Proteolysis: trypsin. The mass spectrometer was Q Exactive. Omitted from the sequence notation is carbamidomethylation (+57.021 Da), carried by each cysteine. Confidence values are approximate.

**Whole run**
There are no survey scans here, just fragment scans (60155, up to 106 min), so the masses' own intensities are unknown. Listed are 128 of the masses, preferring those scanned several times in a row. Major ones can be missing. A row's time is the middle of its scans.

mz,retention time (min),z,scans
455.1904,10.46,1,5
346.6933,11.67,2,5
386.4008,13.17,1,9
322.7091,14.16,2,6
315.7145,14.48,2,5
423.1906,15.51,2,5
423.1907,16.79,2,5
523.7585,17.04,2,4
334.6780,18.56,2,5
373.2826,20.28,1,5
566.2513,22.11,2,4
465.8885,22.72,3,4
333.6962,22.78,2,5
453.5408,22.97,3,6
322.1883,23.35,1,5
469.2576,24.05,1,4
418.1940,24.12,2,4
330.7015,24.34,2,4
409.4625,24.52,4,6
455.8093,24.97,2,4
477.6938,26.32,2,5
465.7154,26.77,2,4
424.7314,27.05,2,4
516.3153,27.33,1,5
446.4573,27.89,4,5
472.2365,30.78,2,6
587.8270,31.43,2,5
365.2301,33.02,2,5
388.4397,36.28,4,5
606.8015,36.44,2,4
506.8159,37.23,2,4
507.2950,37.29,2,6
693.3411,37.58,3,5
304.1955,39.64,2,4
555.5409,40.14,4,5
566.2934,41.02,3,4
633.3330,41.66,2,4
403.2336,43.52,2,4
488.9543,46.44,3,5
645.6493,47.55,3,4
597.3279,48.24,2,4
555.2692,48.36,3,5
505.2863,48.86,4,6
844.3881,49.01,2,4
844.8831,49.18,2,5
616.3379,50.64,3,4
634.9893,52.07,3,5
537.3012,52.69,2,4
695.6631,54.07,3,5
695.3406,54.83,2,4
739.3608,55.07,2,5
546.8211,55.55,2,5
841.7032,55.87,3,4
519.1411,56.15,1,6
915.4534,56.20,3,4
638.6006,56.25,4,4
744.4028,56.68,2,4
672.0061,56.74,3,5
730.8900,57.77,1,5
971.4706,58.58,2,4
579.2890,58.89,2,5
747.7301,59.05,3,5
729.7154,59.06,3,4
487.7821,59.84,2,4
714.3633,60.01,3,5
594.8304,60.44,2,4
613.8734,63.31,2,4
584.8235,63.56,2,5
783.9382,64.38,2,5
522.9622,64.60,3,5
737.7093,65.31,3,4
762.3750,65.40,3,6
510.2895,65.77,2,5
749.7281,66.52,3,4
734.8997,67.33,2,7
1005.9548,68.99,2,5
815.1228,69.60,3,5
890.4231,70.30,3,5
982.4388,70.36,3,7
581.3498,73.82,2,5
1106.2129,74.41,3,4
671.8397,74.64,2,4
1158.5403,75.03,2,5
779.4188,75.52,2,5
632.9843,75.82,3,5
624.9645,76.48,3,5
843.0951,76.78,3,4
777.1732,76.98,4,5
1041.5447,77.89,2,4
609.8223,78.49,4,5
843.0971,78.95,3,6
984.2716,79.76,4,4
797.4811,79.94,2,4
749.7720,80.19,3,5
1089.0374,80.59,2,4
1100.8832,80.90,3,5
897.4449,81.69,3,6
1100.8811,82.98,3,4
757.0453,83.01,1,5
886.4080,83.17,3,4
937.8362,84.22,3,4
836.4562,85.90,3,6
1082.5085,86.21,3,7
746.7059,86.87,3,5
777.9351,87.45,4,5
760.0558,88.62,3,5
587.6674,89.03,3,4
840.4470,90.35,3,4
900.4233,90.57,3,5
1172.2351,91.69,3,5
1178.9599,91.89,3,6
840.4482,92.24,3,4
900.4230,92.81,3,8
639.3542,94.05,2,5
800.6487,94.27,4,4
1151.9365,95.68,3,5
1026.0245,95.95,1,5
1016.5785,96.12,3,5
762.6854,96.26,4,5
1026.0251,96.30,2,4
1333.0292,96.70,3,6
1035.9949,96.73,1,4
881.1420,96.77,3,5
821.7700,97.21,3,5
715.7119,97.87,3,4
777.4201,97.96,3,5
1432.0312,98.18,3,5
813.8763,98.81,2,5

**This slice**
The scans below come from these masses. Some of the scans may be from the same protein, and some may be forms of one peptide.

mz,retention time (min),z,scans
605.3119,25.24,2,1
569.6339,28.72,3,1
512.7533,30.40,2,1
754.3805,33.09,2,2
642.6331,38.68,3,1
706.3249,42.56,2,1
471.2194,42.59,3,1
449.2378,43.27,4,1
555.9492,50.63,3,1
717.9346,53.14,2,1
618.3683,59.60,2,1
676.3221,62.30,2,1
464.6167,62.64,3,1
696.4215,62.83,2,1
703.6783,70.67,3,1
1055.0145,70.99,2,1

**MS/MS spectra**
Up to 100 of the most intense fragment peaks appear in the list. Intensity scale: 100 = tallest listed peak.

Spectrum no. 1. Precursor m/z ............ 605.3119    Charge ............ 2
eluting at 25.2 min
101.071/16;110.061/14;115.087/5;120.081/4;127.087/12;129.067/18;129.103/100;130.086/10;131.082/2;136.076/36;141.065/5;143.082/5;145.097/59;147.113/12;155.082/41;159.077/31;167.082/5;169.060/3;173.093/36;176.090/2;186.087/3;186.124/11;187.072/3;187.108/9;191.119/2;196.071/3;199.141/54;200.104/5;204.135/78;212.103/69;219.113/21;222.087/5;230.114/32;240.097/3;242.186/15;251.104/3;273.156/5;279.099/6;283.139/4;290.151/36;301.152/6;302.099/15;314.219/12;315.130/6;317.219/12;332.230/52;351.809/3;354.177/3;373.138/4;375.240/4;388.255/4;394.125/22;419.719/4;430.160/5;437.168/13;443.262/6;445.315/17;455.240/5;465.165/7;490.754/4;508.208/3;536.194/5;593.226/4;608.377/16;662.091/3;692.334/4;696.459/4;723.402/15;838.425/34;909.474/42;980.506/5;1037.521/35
Peak labels: 147.113: y1; 204.135: y2; 332.230: y3; 445.315: y4; 608.377: y5; 723.402: y6; 838.425: y7; 419.719: y7²⁺; 909.474: y8; 455.240: y8²⁺; 980.506: y9; 490.754: y9²⁺; 1037.521: y10; 173.093: b2; 230.114: b3; 301.152: b4; 129.103: y1-H2O; 130.086: y1-NH3; 186.124: y2-H2O; 187.108: y2-NH3; 314.219: y3-H2O; 155.082: b2-H2O; 212.103: b3-H2O; 283.139: b4-H2O; 354.177: b5-H2O; 145.097: a2; 273.156: a4; 101.071: int(GA-CO); 115.087: int(AA-CO); 129.067: int(GA); 131.082: int(TG-CO); 141.065: int(TG-H2O); 143.082: int(AA); 159.077: int(TG); 187.072: int(AD); 200.104: int(GAA); 242.186: int(LK); 251.104: int(DY-CO); 279.099: int(DY); 302.099: int(ADD); 315.130: int(GAAD); 373.138: int(AADD); 394.125: int(DDY); 465.165: int(ADDY); 136.076: immonium Y
Top hit: ATGAADDYLKGK [confident]
Protein: Lipoprotein (FUT82_03745, A0A0B7H1G7, Treponema phagedenis)

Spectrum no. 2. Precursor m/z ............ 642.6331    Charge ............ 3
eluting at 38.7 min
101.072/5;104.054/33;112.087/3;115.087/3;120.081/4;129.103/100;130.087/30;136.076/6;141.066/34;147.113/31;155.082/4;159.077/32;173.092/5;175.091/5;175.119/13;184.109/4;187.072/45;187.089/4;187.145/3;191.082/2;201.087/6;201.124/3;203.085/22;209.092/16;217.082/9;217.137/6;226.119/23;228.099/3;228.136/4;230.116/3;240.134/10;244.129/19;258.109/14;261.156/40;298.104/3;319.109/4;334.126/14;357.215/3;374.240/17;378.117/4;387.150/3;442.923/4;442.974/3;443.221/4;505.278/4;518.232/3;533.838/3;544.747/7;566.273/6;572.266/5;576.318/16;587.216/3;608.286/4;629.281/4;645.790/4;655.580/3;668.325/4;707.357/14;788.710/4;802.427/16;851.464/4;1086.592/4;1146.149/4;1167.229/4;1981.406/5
Peak labels: 147.113: y1; 261.156: y2; 374.240: y3; 505.278: y4; 576.318: y5; 707.357: y6; 187.072: b2; 258.109: b3; 387.150: b4; 544.747: b10²⁺; 129.103: y1-H2O; 130.087: y1-NH3; 244.129: y2-NH3; 357.215: y3-NH3; 159.077: a2; 230.116: a3; 173.092: int(AE-CO); 175.091: int(MA-CO); 201.087: int(AE); 203.085: int(MA); 217.082: int(DT); 228.136: int(LN); 334.126: int(MMA); 378.117: int(DMM); 104.054: immonium M
Top hit: ADAEKNKDTDMMAMLNK [confident]
Protein: Lipoprotein (FUT82_03745, A0A0B7H1G7, Treponema phagedenis)

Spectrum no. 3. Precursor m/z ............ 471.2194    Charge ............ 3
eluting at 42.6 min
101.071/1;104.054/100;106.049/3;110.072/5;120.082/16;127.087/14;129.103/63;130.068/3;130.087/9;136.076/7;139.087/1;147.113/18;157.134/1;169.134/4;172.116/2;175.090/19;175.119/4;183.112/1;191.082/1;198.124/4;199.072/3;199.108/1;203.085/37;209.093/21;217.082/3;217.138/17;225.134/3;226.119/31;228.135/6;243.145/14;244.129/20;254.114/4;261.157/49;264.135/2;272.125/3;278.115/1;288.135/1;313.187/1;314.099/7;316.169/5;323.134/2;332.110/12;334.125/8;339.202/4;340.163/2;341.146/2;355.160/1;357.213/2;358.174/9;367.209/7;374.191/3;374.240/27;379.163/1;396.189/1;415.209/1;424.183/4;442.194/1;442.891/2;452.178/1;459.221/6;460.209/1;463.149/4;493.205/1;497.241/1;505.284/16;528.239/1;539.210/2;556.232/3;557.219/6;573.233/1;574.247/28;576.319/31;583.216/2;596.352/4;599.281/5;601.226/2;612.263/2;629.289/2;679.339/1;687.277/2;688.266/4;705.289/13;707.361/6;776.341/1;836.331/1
Against scan 2, the neutral mass is about 514.24 Da lighter. Shared peaks include scan 2's y1, y2, y3, y4, y5 and y6.
Peak labels: 147.113: y1; 261.157: y2; 374.240: y3; 505.284: y4; 576.319: y5; 707.361: y6; 243.145: b2; 358.174: b3; 459.221: b4; 574.247: b5; 705.289: b6; 836.331: b7; 129.103: y1-H2O; 130.087: y1-NH3; 244.129: y2-NH3; 357.213: y3-NH3; 225.134: b2-H2O; 226.119: b2-NH3; 340.163: b3-H2O; 341.146: b3-NH3; 442.194: b4-NH3; 556.232: b5-H2O; 557.219: b5-NH3; 687.277: b6-H2O; 688.266: b6-NH3; 175.090: int(MA-CO); 199.072: int(DT-H2O); 203.085: int(MA); 217.082: int(DT); 228.135: int(LN); 314.099: int(DTD-H2O); 316.169: int(AML); 332.110: int(DTD); 334.125: int(MMA); 460.209: int(KDTD); 463.149: int(DTDM); 104.054: immonium M
Top hit: NKDTDMMAMLNK [confident]
Protein: Lipoprotein (FUT82_03745, A0A0B7H1G7, Treponema phagedenis)

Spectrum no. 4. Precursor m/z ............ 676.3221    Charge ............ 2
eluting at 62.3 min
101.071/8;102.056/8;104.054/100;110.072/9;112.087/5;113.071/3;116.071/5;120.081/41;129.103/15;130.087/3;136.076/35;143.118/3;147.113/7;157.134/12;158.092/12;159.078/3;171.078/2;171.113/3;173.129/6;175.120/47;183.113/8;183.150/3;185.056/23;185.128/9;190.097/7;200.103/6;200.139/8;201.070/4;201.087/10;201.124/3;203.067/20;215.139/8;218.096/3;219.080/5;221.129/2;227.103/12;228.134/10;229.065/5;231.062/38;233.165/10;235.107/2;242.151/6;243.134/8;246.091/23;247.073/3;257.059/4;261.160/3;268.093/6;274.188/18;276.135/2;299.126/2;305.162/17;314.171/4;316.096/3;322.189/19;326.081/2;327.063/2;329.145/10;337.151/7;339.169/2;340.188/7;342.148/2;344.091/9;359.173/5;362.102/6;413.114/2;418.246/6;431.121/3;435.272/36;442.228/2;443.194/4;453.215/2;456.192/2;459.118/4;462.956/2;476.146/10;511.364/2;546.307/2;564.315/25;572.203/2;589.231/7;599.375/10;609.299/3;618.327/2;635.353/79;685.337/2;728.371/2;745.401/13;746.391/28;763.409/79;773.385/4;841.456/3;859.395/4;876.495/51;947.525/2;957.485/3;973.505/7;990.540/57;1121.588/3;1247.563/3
Peak labels: 175.120: y1; 322.189: y2; 435.272: y3; 564.315: y4; 635.353: y5; 763.409: y6; 876.495: y7; 990.540: y8; 1121.588: y9; 231.062: b2; 362.102: b3; 476.146: b4; 589.231: b5; 158.092: y1-NH3; 305.162: y2-NH3; 418.246: y3-NH3; 546.307: y4-H2O; 618.327: y5-NH3; 745.401: y6-H2O; 746.391: y6-NH3; 973.505: y8-NH3; 344.091: b3-H2O; 459.118: b4-NH3; 572.203: b5-NH3; 203.067: a2; 200.103: int(QA); 200.139: int(NL-CO); 201.087: int(AE); 215.139: int(EL-CO); 218.096: int(MN-CO); 219.080: int(DM-CO); 228.134: int(NL); 233.165: int(LF-CO); 242.151: int(LQ); 243.134: int(EL); 246.091: int(MN); 247.073: int(DM); 261.160: int(LF); 314.171: int(AEL); 329.145: int(QAE); 359.173: int(MNL); 442.228: int(LQAE); 101.071: immonium Q; 102.056: immonium E; 104.054: immonium M; 112.087: immonium R-NH3; 120.081: immonium F
Top hit: DDMNLQAELFR [confident]
Protein: Lipoprotein (FUT82_03745, A0A0B7H1G7, Treponema phagedenis)

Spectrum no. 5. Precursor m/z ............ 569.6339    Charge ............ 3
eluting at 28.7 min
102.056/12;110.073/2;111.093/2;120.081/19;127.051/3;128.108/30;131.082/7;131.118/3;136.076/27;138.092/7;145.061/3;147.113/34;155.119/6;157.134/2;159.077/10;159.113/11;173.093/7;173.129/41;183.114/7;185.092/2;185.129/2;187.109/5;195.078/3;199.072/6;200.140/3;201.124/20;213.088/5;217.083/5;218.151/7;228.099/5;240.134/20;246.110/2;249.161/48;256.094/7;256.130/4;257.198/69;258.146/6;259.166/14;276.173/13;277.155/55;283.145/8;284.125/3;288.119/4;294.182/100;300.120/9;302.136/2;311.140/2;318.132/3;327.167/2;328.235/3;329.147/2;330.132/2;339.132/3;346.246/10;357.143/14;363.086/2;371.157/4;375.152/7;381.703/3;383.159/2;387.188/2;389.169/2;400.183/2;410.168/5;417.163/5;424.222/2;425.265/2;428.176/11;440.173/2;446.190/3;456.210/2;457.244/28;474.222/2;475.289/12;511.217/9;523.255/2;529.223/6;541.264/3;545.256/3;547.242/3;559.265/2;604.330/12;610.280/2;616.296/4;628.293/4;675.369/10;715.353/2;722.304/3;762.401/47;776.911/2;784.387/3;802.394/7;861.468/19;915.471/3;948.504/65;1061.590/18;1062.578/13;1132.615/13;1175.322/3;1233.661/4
Peak labels: 147.113: y1; 218.151: y2; 346.246: y3; 475.289: y4; 604.330: y5; 675.369: y6; 762.401: y7; 381.703: y7²⁺; 861.468: y8; 948.504: y9; 1061.590: y10; 1132.615: y11; 1233.661: y12; 201.124: b2; 258.146: b3; 474.222: b5; 200.140: y2-H2O; 328.235: y3-H2O; 183.114: b2-H2O; 240.134: b3-H2O; 327.167: b4-H2O; 456.210: b5-H2O; 628.293: b7-H2O; 173.129: a2; 228.099: int(TGS-H2O); 246.110: int(TGS); 284.125: int(ETA-H2O); 288.119: int(SAE); 300.120: int(SET-H2O); 302.136: int(ETA); 318.132: int(SET); 330.132: int(AEE); 375.152: int(TGSE); 387.188: int(EEK); 389.169: int(SETA); 417.163: int(SAEE); 102.056: immonium E
Top hit: VTGSETAISVSAEEKAK [confident]
Protein: Lipoprotein (FUT82_03745, A0A0B7H1G7, Treponema phagedenis)

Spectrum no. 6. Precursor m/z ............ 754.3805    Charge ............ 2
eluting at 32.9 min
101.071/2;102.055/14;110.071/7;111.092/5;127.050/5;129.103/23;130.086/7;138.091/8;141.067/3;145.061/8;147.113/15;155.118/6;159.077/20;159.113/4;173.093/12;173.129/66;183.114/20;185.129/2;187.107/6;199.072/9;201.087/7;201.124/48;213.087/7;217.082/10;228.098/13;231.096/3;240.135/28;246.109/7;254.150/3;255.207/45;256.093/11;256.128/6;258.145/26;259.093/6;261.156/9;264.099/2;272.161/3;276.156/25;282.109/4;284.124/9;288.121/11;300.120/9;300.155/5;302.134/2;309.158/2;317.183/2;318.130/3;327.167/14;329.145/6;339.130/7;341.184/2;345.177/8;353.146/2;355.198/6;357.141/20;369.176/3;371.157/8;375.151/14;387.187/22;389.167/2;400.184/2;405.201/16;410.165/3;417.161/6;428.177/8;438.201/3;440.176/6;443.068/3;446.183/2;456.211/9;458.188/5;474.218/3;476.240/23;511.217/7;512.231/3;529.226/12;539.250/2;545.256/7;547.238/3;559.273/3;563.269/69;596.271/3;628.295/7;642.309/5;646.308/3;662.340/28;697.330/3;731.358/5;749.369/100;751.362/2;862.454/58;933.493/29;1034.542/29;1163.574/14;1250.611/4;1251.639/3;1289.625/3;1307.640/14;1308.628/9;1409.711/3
Relative to scan 5, this peptide measures about 199.13 Da lighter. Recurring here: scan 5's b2, b3, b5 and y1. Moved by the same mass: that scan's y4 to 276.156 (y2 here), y5 to 405.201 (y3 here), y6 to 476.240 (y4 here), y7 to 563.269 (y5 here), y8 to 662.340 (y6 here).
Peak labels: 147.113: y1; 276.156: y2; 405.201: y3; 476.240: y4; 563.269: y5; 662.340: y6; 749.369: y7; 862.454: y8; 933.493: y9; 1034.542: y10; 1163.574: y11; 1250.611: y12; 1307.640: y13; 201.124: b2; 258.145: b3; 345.177: b4; 474.218: b5; 646.308: b7; 129.103: y1-H2O; 130.086: y1-NH3; 387.187: y3-H2O; 545.256: y5-H2O; 731.358: y7-H2O; 1289.625: y13-H2O; 183.114: b2-H2O; 240.135: b3-H2O; 327.167: b4-H2O; 456.211: b5-H2O; 628.295: b7-H2O; 173.129: a2; 317.183: a4; 127.050: int(GS-H2O); 141.067: int(TG-H2O); 145.061: int(GS); 159.077: int(TG); 159.113: int(SV-CO); 173.093: int(TA); 185.129: int(AI); 187.107: int(SV); 199.072: int(SE-H2O); 201.087: int(AE); 213.087: int(ET-H2O); 217.082: int(SE); 228.098: int(TGS-H2O); 231.096: int(ET); 246.109: int(TGS); 254.150: int(AIS-H2O); 259.093: int(EE); 272.161: int(AIS); 284.124: int(ETA-H2O); 288.121: int(SAE); 300.120: int(SET-H2O); 302.134: int(ETA); 318.130: int(SET); 375.151: int(TGSE); 389.167: int(SETA); 417.161: int(SAEE); 102.055: immonium E
Top hit: VTGSETAISVSAEEK [confident]
Protein: Lipoprotein (FUT82_03745, A0A0B7H1G7, Treponema phagedenis)

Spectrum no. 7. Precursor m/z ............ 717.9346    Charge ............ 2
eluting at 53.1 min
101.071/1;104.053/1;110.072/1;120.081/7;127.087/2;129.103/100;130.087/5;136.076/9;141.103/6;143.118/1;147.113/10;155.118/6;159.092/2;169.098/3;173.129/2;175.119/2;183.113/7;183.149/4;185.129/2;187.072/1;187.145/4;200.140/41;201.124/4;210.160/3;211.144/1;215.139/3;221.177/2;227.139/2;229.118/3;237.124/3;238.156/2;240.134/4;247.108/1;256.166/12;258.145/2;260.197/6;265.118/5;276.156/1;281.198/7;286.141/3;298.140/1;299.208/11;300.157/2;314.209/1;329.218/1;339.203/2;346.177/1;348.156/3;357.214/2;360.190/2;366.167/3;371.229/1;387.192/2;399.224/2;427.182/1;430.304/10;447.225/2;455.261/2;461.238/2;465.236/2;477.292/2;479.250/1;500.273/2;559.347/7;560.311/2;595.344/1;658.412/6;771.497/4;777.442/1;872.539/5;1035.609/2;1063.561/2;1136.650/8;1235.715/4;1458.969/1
Peak labels: 147.113: y1; 260.197: y2; 430.304: y4; 559.347: y5; 658.412: y6; 771.497: y7; 872.539: y8; 1035.609: y9; 1136.650: y10; 1235.715: y11; 200.140: b2; 299.208: b3; 777.442: b7; 129.103: y1-H2O; 130.087: y1-NH3; 560.311: y10-NH3²⁺; 183.113: b2-NH3; 281.198: b3-H2O; 286.141: int(VEG); 300.157: int(EGL); 314.209: int(TIV); 329.218: int(KVT); 348.156: int(TYT-H2O); 366.167: int(TYT); 399.224: int(IVEG); 465.236: int(VTYT); 479.250: int(TYTI); 136.076: immonium Y
Top hit: AKVTYTIVEGLIK [confident]
Protein: Lipoprotein (FUT82_03745, A0A0B7H1G7, Treponema phagedenis)

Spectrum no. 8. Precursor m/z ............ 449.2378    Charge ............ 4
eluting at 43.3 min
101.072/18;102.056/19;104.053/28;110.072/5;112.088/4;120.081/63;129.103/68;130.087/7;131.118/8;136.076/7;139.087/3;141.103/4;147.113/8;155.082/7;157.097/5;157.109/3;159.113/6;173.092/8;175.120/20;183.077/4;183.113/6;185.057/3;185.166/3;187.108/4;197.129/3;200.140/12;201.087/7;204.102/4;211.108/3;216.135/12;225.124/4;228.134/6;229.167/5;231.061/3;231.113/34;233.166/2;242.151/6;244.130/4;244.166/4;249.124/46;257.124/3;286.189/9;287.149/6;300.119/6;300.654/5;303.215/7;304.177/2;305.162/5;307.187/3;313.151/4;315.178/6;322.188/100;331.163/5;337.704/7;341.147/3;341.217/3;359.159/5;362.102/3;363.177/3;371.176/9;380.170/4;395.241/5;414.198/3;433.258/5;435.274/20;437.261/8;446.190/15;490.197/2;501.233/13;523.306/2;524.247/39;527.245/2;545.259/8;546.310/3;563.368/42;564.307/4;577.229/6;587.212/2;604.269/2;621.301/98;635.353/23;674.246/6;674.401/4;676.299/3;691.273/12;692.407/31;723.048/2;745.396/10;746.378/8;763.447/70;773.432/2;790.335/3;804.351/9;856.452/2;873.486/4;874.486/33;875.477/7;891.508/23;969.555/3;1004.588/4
Peak labels: 147.113: y1; 303.215: y2; 563.368: y4; 692.407: y5; 763.447: y6; 891.508: y7; 1004.588: y8; 187.108: b2; 545.259: b5; 676.299: b6; 790.335: b7; 129.103: y1-H2O; 130.087: y1-NH3; 286.189: y2-NH3; 433.258: y3-NH3; 674.401: y5-H2O; 337.704: y5-H2O²⁺; 874.486: y7-NH3; 527.245: b5-H2O; 159.113: a2; 313.151: int(SKD-H2O); 331.163: int(SKD); 359.159: int(KDD); 362.102: int(DDM); 446.190: int(SKDD); 490.197: int(KDDM); 101.072: immonium Q; 102.056: immonium E; 104.053: immonium M; 112.088: immonium R-NH3; 120.081: immonium F
Top hit: VSKDDMNLQAELFRK [confident]
Protein: Lipoprotein (FUT82_03745, A0A0B7H1G7, Treponema phagedenis)

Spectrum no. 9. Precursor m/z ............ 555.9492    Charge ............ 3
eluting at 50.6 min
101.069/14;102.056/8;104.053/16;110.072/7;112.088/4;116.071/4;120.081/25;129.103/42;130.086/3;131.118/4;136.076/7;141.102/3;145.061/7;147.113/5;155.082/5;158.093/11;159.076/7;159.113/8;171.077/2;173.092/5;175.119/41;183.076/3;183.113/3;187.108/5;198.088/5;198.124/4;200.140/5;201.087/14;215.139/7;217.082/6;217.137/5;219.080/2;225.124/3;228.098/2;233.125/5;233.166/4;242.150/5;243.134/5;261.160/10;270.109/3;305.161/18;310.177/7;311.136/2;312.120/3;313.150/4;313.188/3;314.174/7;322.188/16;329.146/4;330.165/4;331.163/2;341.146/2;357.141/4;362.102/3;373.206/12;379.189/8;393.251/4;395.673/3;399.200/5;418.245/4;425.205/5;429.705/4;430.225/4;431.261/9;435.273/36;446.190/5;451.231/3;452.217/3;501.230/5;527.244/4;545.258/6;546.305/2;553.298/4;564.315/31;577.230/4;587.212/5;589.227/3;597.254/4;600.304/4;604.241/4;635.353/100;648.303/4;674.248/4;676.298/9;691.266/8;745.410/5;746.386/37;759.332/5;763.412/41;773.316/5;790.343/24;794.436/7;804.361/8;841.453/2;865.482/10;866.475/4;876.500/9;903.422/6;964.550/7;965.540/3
Relative to scan 8, this peptide measures about 128.10 Da lighter. The peaks in common include that scan's b2, b5, b6 and b7. Shifted by that mass: scan 8's y2 to 175.119 (y1 here), y4 to 435.273 (y3 here), y5 to 564.315 (y4 here), y6 to 635.353 (y5 here), y7 to 763.412 (y6 here).
Peak labels: 175.119: y1; 322.188: y2; 435.273: y3; 564.315: y4; 635.353: y5; 763.412: y6; 876.500: y7; 187.108: b2; 545.258: b5; 676.298: b6; 790.343: b7; 395.673: b7²⁺; 903.422: b8; 452.217: b8²⁺; 158.093: y1-NH3; 305.161: y2-NH3; 418.245: y3-NH3; 546.305: y4-H2O; 746.386: y6-NH3; 373.206: y6-H2O²⁺; 527.244: b5-H2O; 773.316: b7-NH3; 159.113: a2; 648.303: a6; 173.092: int(AE-CO); 183.076: int(AE-H2O); 201.087: int(AE); 215.139: int(EL-CO); 225.124: int(EL-H2O); 233.166: int(LF-CO); 242.150: int(LQ); 243.134: int(EL); 261.160: int(LF); 311.136: int(QAE-H2O); 313.150: int(SKD-H2O); 313.188: int(LQA); 314.174: int(AEL); 329.146: int(QAE); 331.163: int(SKD); 362.102: int(DDM); 446.190: int(SKDD); 102.056: immonium E; 104.053: immonium M; 112.088: immonium R-NH3; 120.081: immonium F
Top hit: VSKDDMNLQAELFR [confident]
Protein: Lipoprotein (FUT82_03745, A0A0B7H1G7, Treponema phagedenis)

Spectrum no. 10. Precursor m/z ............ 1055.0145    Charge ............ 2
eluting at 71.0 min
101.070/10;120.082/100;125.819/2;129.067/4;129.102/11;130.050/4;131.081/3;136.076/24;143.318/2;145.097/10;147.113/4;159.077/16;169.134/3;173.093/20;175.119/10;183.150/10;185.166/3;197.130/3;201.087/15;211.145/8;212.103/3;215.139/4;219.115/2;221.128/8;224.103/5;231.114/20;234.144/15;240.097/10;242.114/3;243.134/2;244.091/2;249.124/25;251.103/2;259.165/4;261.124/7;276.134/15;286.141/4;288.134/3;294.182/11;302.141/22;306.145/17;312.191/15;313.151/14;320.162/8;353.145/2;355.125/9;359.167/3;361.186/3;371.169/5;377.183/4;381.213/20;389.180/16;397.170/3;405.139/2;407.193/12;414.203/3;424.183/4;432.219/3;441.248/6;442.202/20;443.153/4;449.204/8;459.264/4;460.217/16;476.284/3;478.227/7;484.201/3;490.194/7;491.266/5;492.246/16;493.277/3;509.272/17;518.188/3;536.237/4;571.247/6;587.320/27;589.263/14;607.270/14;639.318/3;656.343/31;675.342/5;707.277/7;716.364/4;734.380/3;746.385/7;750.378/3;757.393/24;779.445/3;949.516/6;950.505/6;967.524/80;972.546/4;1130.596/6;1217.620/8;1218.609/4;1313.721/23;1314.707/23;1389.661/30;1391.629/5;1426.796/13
Peak labels: 147.113: y1; 234.144: y2; 381.213: y3; 509.272: y4; 656.343: y5; 757.393: y6; 967.524: y8; 1130.596: y9; 1217.620: y10; 1389.661: y12; 159.077: b2; 306.145: b3; 407.193: b4; 478.227: b5; 607.270: b6; 129.102: y1-H2O; 491.266: y4-H2O; 492.246: y4-NH3; 639.318: y5-NH3; 949.516: y8-H2O; 950.505: y8-NH3; 288.134: b3-H2O; 389.180: b4-H2O; 460.217: b5-H2O; 589.263: b6-H2O; 131.081: a2; 145.097: int(TA-CO); 173.093: int(TA); 183.150: int(PL-CO); 197.130: int(LT-H2O); 201.087: int(AE); 211.145: int(PL); 215.139: int(LT); 219.115: int(AF); 221.128: int(FT-CO); 231.114: int(FT-H2O); 243.134: int(EI); 249.124: int(FT); 251.103: int(SY); 261.124: int(YP); 276.134: int(FQ); 286.141: int(IGD); 294.182: int(PLT-H2O); 312.191: int(PLT); 320.162: int(AFT); 377.183: int(TFQ); 449.204: int(FTAE); 459.264: int(PLTF); 587.320: int(PLTFQ); 101.070: immonium Q; 120.082: immonium F; 136.076: immonium Y
Top hit: SAFTAEIGDSYPLTFQFSK [confident]
Protein: Lipoprotein (FUT82_03745, A0A0B7H1G7, Treponema phagedenis)

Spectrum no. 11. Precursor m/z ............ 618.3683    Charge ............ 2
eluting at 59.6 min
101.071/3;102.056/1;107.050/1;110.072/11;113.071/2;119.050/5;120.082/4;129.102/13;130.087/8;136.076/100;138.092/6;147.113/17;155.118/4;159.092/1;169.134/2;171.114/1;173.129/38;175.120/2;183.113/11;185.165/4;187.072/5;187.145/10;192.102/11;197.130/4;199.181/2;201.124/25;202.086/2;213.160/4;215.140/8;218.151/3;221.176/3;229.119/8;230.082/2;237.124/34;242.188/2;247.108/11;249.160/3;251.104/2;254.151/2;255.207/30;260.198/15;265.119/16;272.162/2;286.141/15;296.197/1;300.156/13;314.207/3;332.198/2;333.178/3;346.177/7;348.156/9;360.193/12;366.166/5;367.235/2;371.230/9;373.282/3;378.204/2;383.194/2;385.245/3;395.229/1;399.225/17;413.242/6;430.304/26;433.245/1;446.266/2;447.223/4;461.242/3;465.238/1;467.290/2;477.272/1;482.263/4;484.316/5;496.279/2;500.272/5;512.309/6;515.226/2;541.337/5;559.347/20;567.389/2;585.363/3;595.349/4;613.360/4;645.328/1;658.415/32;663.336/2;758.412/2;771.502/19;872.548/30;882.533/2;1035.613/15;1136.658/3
Relative to scan 7, the neutral mass is about 199.13 Da lighter. Shared peaks include that scan's y2, y4, y5, y6, y7, y8, y9 and y10.
Peak labels: 147.113: y1; 260.198: y2; 373.282: y3; 430.304: y4; 559.347: y5; 658.415: y6; 771.502: y7; 872.548: y8; 1035.613: y9; 1136.658: y10; 201.124: b2; 465.238: b4; 129.102: y1-H2O; 130.087: y1-NH3; 242.188: y2-H2O; 541.337: y5-H2O; 183.113: b2-H2O; 346.177: b3-H2O; 447.223: b4-H2O; 173.129: a2; 171.114: int(GL); 185.165: int(IV-CO); 187.072: int(EG); 187.145: int(TI-CO); 197.130: int(TI-H2O); 213.160: int(IV); 215.140: int(TI); 229.119: int(VE); 237.124: int(TY-CO); 247.108: int(TY-H2O); 265.119: int(TY); 286.141: int(VEG); 296.197: int(TIV-H2O); 300.156: int(EGL); 314.207: int(TIV); 348.156: int(TYT-H2O); 360.193: int(YTI-H2O); 366.166: int(TYT); 378.204: int(YTI); 399.225: int(IVEG); 413.242: int(EGLI); 477.272: int(YTIV); 102.056: immonium E; 136.076: immonium Y
Top hit: VTYTIVEGLIK [confident]
Protein: Lipoprotein (FUT82_03745, A0A0B7H1G7, Treponema phagedenis)

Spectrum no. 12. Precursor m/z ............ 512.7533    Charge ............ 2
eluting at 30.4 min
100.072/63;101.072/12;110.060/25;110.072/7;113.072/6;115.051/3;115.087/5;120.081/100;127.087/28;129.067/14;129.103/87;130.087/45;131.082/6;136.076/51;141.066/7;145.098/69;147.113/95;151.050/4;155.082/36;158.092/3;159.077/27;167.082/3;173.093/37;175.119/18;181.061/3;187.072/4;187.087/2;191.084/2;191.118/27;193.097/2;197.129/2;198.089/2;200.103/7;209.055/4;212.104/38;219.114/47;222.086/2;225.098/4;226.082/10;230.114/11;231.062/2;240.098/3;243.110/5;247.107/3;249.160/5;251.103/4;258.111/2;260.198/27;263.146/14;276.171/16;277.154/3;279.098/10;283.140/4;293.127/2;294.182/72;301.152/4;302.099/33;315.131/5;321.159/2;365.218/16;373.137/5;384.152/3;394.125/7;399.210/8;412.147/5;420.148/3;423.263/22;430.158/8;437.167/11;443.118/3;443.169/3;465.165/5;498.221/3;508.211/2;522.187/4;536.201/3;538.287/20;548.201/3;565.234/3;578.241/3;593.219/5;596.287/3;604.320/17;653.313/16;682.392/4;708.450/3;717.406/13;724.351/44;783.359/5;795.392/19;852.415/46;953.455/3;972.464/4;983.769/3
Against scan 1, the neutral mass is about 185.12 Da lighter. The peaks in common include scan 1's b2, b3, b4 and y1. Shifted by that mass: that scan's y4 to 260.198 (y2 here), y5 to 423.263 (y3 here), y6 to 538.287 (y4 here), y7 to 653.313 (y5 here), y8 to 724.351 (y6 here).
Peak labels: 147.113: y1; 260.198: y2; 423.263: y3; 538.287: y4; 653.313: y5; 724.351: y6; 795.392: y7; 852.415: y8; 953.455: y9; 173.093: b2; 230.114: b3; 301.152: b4; 129.103: y1-H2O; 130.087: y1-NH3; 155.082: b2-H2O; 212.104: b3-H2O; 283.140: b4-H2O; 145.098: a2; 101.072: int(GA-CO); 129.067: int(GA); 131.082: int(TG-CO); 141.066: int(TG-H2O); 159.077: int(TG); 187.072: int(AD); 200.103: int(GAA); 231.062: int(DD); 249.160: int(YL-CO); 251.103: int(DY-CO); 258.111: int(AAD); 277.154: int(YL); 279.098: int(DY); 302.099: int(ADD); 315.131: int(GAAD); 373.137: int(AADD); 394.125: int(DDY); 465.165: int(ADDY); 136.076: immonium Y
Top hit: ATGAADDYLK [confident]
Protein: Lipoprotein (FUT82_03745, A0A0B7H1G7, Treponema phagedenis)

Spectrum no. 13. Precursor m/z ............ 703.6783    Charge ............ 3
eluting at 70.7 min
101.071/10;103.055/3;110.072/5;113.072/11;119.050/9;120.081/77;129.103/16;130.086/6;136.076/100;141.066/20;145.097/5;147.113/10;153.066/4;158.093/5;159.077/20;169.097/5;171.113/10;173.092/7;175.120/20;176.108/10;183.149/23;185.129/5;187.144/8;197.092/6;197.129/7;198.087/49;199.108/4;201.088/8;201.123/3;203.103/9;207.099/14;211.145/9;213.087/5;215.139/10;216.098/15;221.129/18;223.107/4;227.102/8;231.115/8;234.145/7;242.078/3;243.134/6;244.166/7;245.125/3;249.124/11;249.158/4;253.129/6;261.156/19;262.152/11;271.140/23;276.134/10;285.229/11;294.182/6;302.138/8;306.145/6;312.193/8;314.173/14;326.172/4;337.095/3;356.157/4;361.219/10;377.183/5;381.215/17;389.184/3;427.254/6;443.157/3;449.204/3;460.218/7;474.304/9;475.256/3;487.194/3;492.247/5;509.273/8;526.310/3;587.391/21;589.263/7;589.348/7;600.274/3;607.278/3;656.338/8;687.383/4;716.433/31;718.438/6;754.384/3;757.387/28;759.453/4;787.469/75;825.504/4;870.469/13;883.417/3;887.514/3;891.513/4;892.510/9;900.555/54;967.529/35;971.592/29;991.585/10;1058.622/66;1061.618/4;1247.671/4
The same neutral mass as scan 10, at another charge and at about the same time. The peaks in common include that scan's b6, y1, y2, y3, y4, y5, y6 and y8.
Peak labels: 147.113: y1; 234.145: y2; 381.215: y3; 509.273: y4; 656.338: y5; 757.387: y6; 870.469: y7; 967.529: y8; 159.077: b2; 306.145: b3; 607.278: b6; 129.103: y1-H2O; 130.086: y1-NH3; 492.247: y4-NH3; 475.256: y8-H2O²⁺; 141.066: b2-H2O; 389.184: b4-H2O; 460.218: b5-H2O; 589.263: b6-H2O; 294.182: int(PLT-H2O); 312.193: int(PLT); 314.173: int(AEI); 377.183: int(TFQ); 449.204: int(FTAE); 101.071: immonium Q; 120.081: immonium F; 136.076: immonium Y
Top hit: SAFTAEIGDSYPLTFQFSK [confident]
Protein: Lipoprotein (FUT82_03745, A0A0B7H1G7, Treponema phagedenis)
Apparently also in the isolation window: GTGMSALAELLVSR (2+, m/z 702.88): 175.120: y1; 216.098: b3; 262.152: y2; 361.219: y3; 474.304: y4; 587.391: y5; 716.433: y6; 787.469: y7; 900.555: y8; 971.592: y9; 1058.622: y10

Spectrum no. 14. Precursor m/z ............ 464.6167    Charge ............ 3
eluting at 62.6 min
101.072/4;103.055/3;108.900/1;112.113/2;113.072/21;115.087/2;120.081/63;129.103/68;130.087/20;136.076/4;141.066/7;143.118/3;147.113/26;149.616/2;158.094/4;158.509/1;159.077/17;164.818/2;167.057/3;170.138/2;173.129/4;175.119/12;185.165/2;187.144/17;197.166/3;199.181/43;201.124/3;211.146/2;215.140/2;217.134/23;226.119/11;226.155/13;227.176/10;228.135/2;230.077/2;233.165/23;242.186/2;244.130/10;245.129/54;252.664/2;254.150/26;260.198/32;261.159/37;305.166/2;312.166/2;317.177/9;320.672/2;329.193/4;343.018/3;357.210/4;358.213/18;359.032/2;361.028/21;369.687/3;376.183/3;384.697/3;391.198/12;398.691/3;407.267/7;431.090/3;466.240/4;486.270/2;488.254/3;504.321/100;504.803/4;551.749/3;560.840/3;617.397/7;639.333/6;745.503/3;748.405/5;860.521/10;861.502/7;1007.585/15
Peak labels: 147.113: y1; 260.198: y2; 407.267: y3; 504.321: y4; 252.664: y4²⁺; 617.397: y5; 745.503: y6; 860.521: y7; 1007.585: y8; 560.840: y9²⁺; 159.077: b2; 129.103: y1-H2O; 130.087: y1-NH3; 242.186: y2-H2O; 141.066: b2-H2O; 254.150: b3-H2O; 358.213: int(IPF); 391.198: int(FDK); 120.081: immonium F
Top hit: GTIIFDKIPFIK [confident]
Protein: Lipoprotein (FUT82_03745, A0A0B7H1G7, Treponema phagedenis)

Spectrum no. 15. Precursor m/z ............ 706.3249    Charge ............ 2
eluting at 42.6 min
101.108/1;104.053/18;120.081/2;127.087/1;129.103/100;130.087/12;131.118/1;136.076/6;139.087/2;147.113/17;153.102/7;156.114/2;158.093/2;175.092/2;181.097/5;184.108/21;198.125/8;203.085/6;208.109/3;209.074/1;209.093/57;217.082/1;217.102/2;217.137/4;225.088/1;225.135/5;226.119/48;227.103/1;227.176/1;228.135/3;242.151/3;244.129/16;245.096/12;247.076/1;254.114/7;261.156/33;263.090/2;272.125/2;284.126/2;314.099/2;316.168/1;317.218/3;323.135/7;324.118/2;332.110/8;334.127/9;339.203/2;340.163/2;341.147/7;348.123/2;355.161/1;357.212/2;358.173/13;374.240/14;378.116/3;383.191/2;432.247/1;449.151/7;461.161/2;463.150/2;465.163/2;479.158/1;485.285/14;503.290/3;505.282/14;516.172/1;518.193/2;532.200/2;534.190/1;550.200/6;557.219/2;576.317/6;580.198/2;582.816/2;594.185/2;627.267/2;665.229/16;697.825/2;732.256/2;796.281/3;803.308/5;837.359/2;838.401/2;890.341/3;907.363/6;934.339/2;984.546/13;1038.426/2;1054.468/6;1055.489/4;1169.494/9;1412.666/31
The same neutral mass as scan 3, at another charge and at about the same time. Recurring here: that scan's b3, y1, y2, y3, y4 and y5.
Peak labels: 147.113: y1; 261.156: y2; 374.240: y3; 505.282: y4; 576.317: y5; 838.401: y7; 1054.468: y9; 1169.494: y10; 358.173: b3; 907.363: b8; 129.103: y1-H2O; 130.087: y1-NH3; 244.129: y2-NH3; 357.212: y3-NH3; 225.135: b2-H2O; 226.119: b2-NH3; 340.163: b3-H2O; 341.147: b3-NH3; 557.219: b5-NH3; 890.341: b8-NH3; 314.099: int(DTD-H2O); 316.168: int(AML); 332.110: int(DTD); 334.127: int(MMA); 348.123: int(TDM); 378.116: int(DMM); 449.151: int(DMMA); 463.150: int(DTDM); 465.163: int(MMAM); 101.108: immonium K; 104.053: immonium M
Top hit: NKDTDMMAMLNK [confident]
Protein: Lipoprotein (FUT82_03745, A0A0B7H1G7, Treponema phagedenis)

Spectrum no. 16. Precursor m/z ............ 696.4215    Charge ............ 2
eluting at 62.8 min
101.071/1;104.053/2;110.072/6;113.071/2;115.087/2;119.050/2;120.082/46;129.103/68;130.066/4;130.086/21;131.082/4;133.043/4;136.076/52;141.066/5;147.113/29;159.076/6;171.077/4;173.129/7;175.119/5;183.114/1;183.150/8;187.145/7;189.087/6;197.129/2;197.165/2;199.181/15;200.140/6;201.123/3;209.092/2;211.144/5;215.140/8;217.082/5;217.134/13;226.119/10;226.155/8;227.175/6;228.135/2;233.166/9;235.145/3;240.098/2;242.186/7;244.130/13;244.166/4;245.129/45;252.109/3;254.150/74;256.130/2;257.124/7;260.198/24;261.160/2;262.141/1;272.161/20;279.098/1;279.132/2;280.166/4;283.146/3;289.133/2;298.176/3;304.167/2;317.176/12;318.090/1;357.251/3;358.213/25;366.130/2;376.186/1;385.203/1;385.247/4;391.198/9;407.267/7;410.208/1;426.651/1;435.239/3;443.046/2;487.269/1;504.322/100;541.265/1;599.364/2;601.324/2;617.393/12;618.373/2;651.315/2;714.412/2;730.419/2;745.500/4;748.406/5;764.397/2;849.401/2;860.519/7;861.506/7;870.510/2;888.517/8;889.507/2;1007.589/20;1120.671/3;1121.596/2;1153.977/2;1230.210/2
The same neutral mass as scan 14, in a different charge state and at about the same time. Recurring here: scan 14's y1, y2, y3, y4, y5, y6, y7 and y8.
Peak labels: 147.113: y1; 260.198: y2; 407.267: y3; 504.322: y4; 617.393: y5; 745.500: y6; 860.519: y7; 1007.589: y8; 1120.671: y9; 159.076: b2; 272.161: b3; 385.247: b4; 888.517: b8; 129.103: y1-H2O; 130.086: y1-NH3; 242.186: y2-H2O; 141.066: b2-H2O; 254.150: b3-H2O; 870.510: b8-H2O; 131.082: a2; 244.166: a3; 357.251: a4; 183.150: int(IP-CO); 187.145: int(TI-CO); 197.129: int(TI-H2O); 199.181: int(II-CO); 211.144: int(IP); 215.140: int(TI); 217.134: int(PF-CO); 227.175: int(II); 233.166: int(IF-CO); 244.130: int(DK); 245.129: int(PF); 261.160: int(IF); 358.213: int(IPF); 376.186: int(IFD); 391.198: int(FDK); 120.082: immonium F
Top hit: GTIIFDKIPFIK [confident]
Protein: Lipoprotein (FUT82_03745, A0A0B7H1G7, Treponema phagedenis)

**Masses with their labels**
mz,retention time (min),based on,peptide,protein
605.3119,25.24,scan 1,ATGAADDYLKGK,Lipoprotein (A0A0B7H1G7)
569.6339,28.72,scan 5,VTGSETAISVSAEEKAK,Lipoprotein (A0A0B7H1G7)
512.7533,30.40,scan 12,ATGAADDYLK,Lipoprotein (A0A0B7H1G7)
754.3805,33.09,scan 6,VTGSETAISVSAEEK,Lipoprotein (A0A0B7H1G7)
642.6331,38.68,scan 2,ADAEKNKDTDMMAMLNK,Lipoprotein (A0A0B7H1G7)
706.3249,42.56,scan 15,NKDTDMMAMLNK,Lipoprotein (A0A0B7H1G7)
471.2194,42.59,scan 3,NKDTDMMAMLNK,Lipoprotein (A0A0B7H1G7)
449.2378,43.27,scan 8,VSKDDMNLQAELFRK,Lipoprotein (A0A0B7H1G7)
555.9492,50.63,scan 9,VSKDDMNLQAELFR,Lipoprotein (A0A0B7H1G7)
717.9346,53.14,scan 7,AKVTYTIVEGLIK,Lipoprotein (A0A0B7H1G7)
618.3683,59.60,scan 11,VTYTIVEGLIK,Lipoprotein (A0A0B7H1G7)
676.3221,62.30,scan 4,DDMNLQAELFR,Lipoprotein (A0A0B7H1G7)
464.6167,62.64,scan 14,GTIIFDKIPFIK,Lipoprotein (A0A0B7H1G7)
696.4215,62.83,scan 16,GTIIFDKIPFIK,Lipoprotein (A0A0B7H1G7)
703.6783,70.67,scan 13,SAFTAEIGDSYPLTFQFSK,Lipoprotein (A0A0B7H1G7)
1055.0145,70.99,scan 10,SAFTAEIGDSYPLTFQFSK,Lipoprotein (A0A0B7H1G7)

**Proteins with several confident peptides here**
- Scans 1, 2, 3, 4, 5, 6, 7, 8, 9, 10, 11, 12, 13, 14, 15 and 16: 13 peptides of Lipoprotein (FUT82_03745, A0A0B7H1G7, Treponema phagedenis). These scans cover residues 32-62, 115-146 and 166-205 of its 205 residues.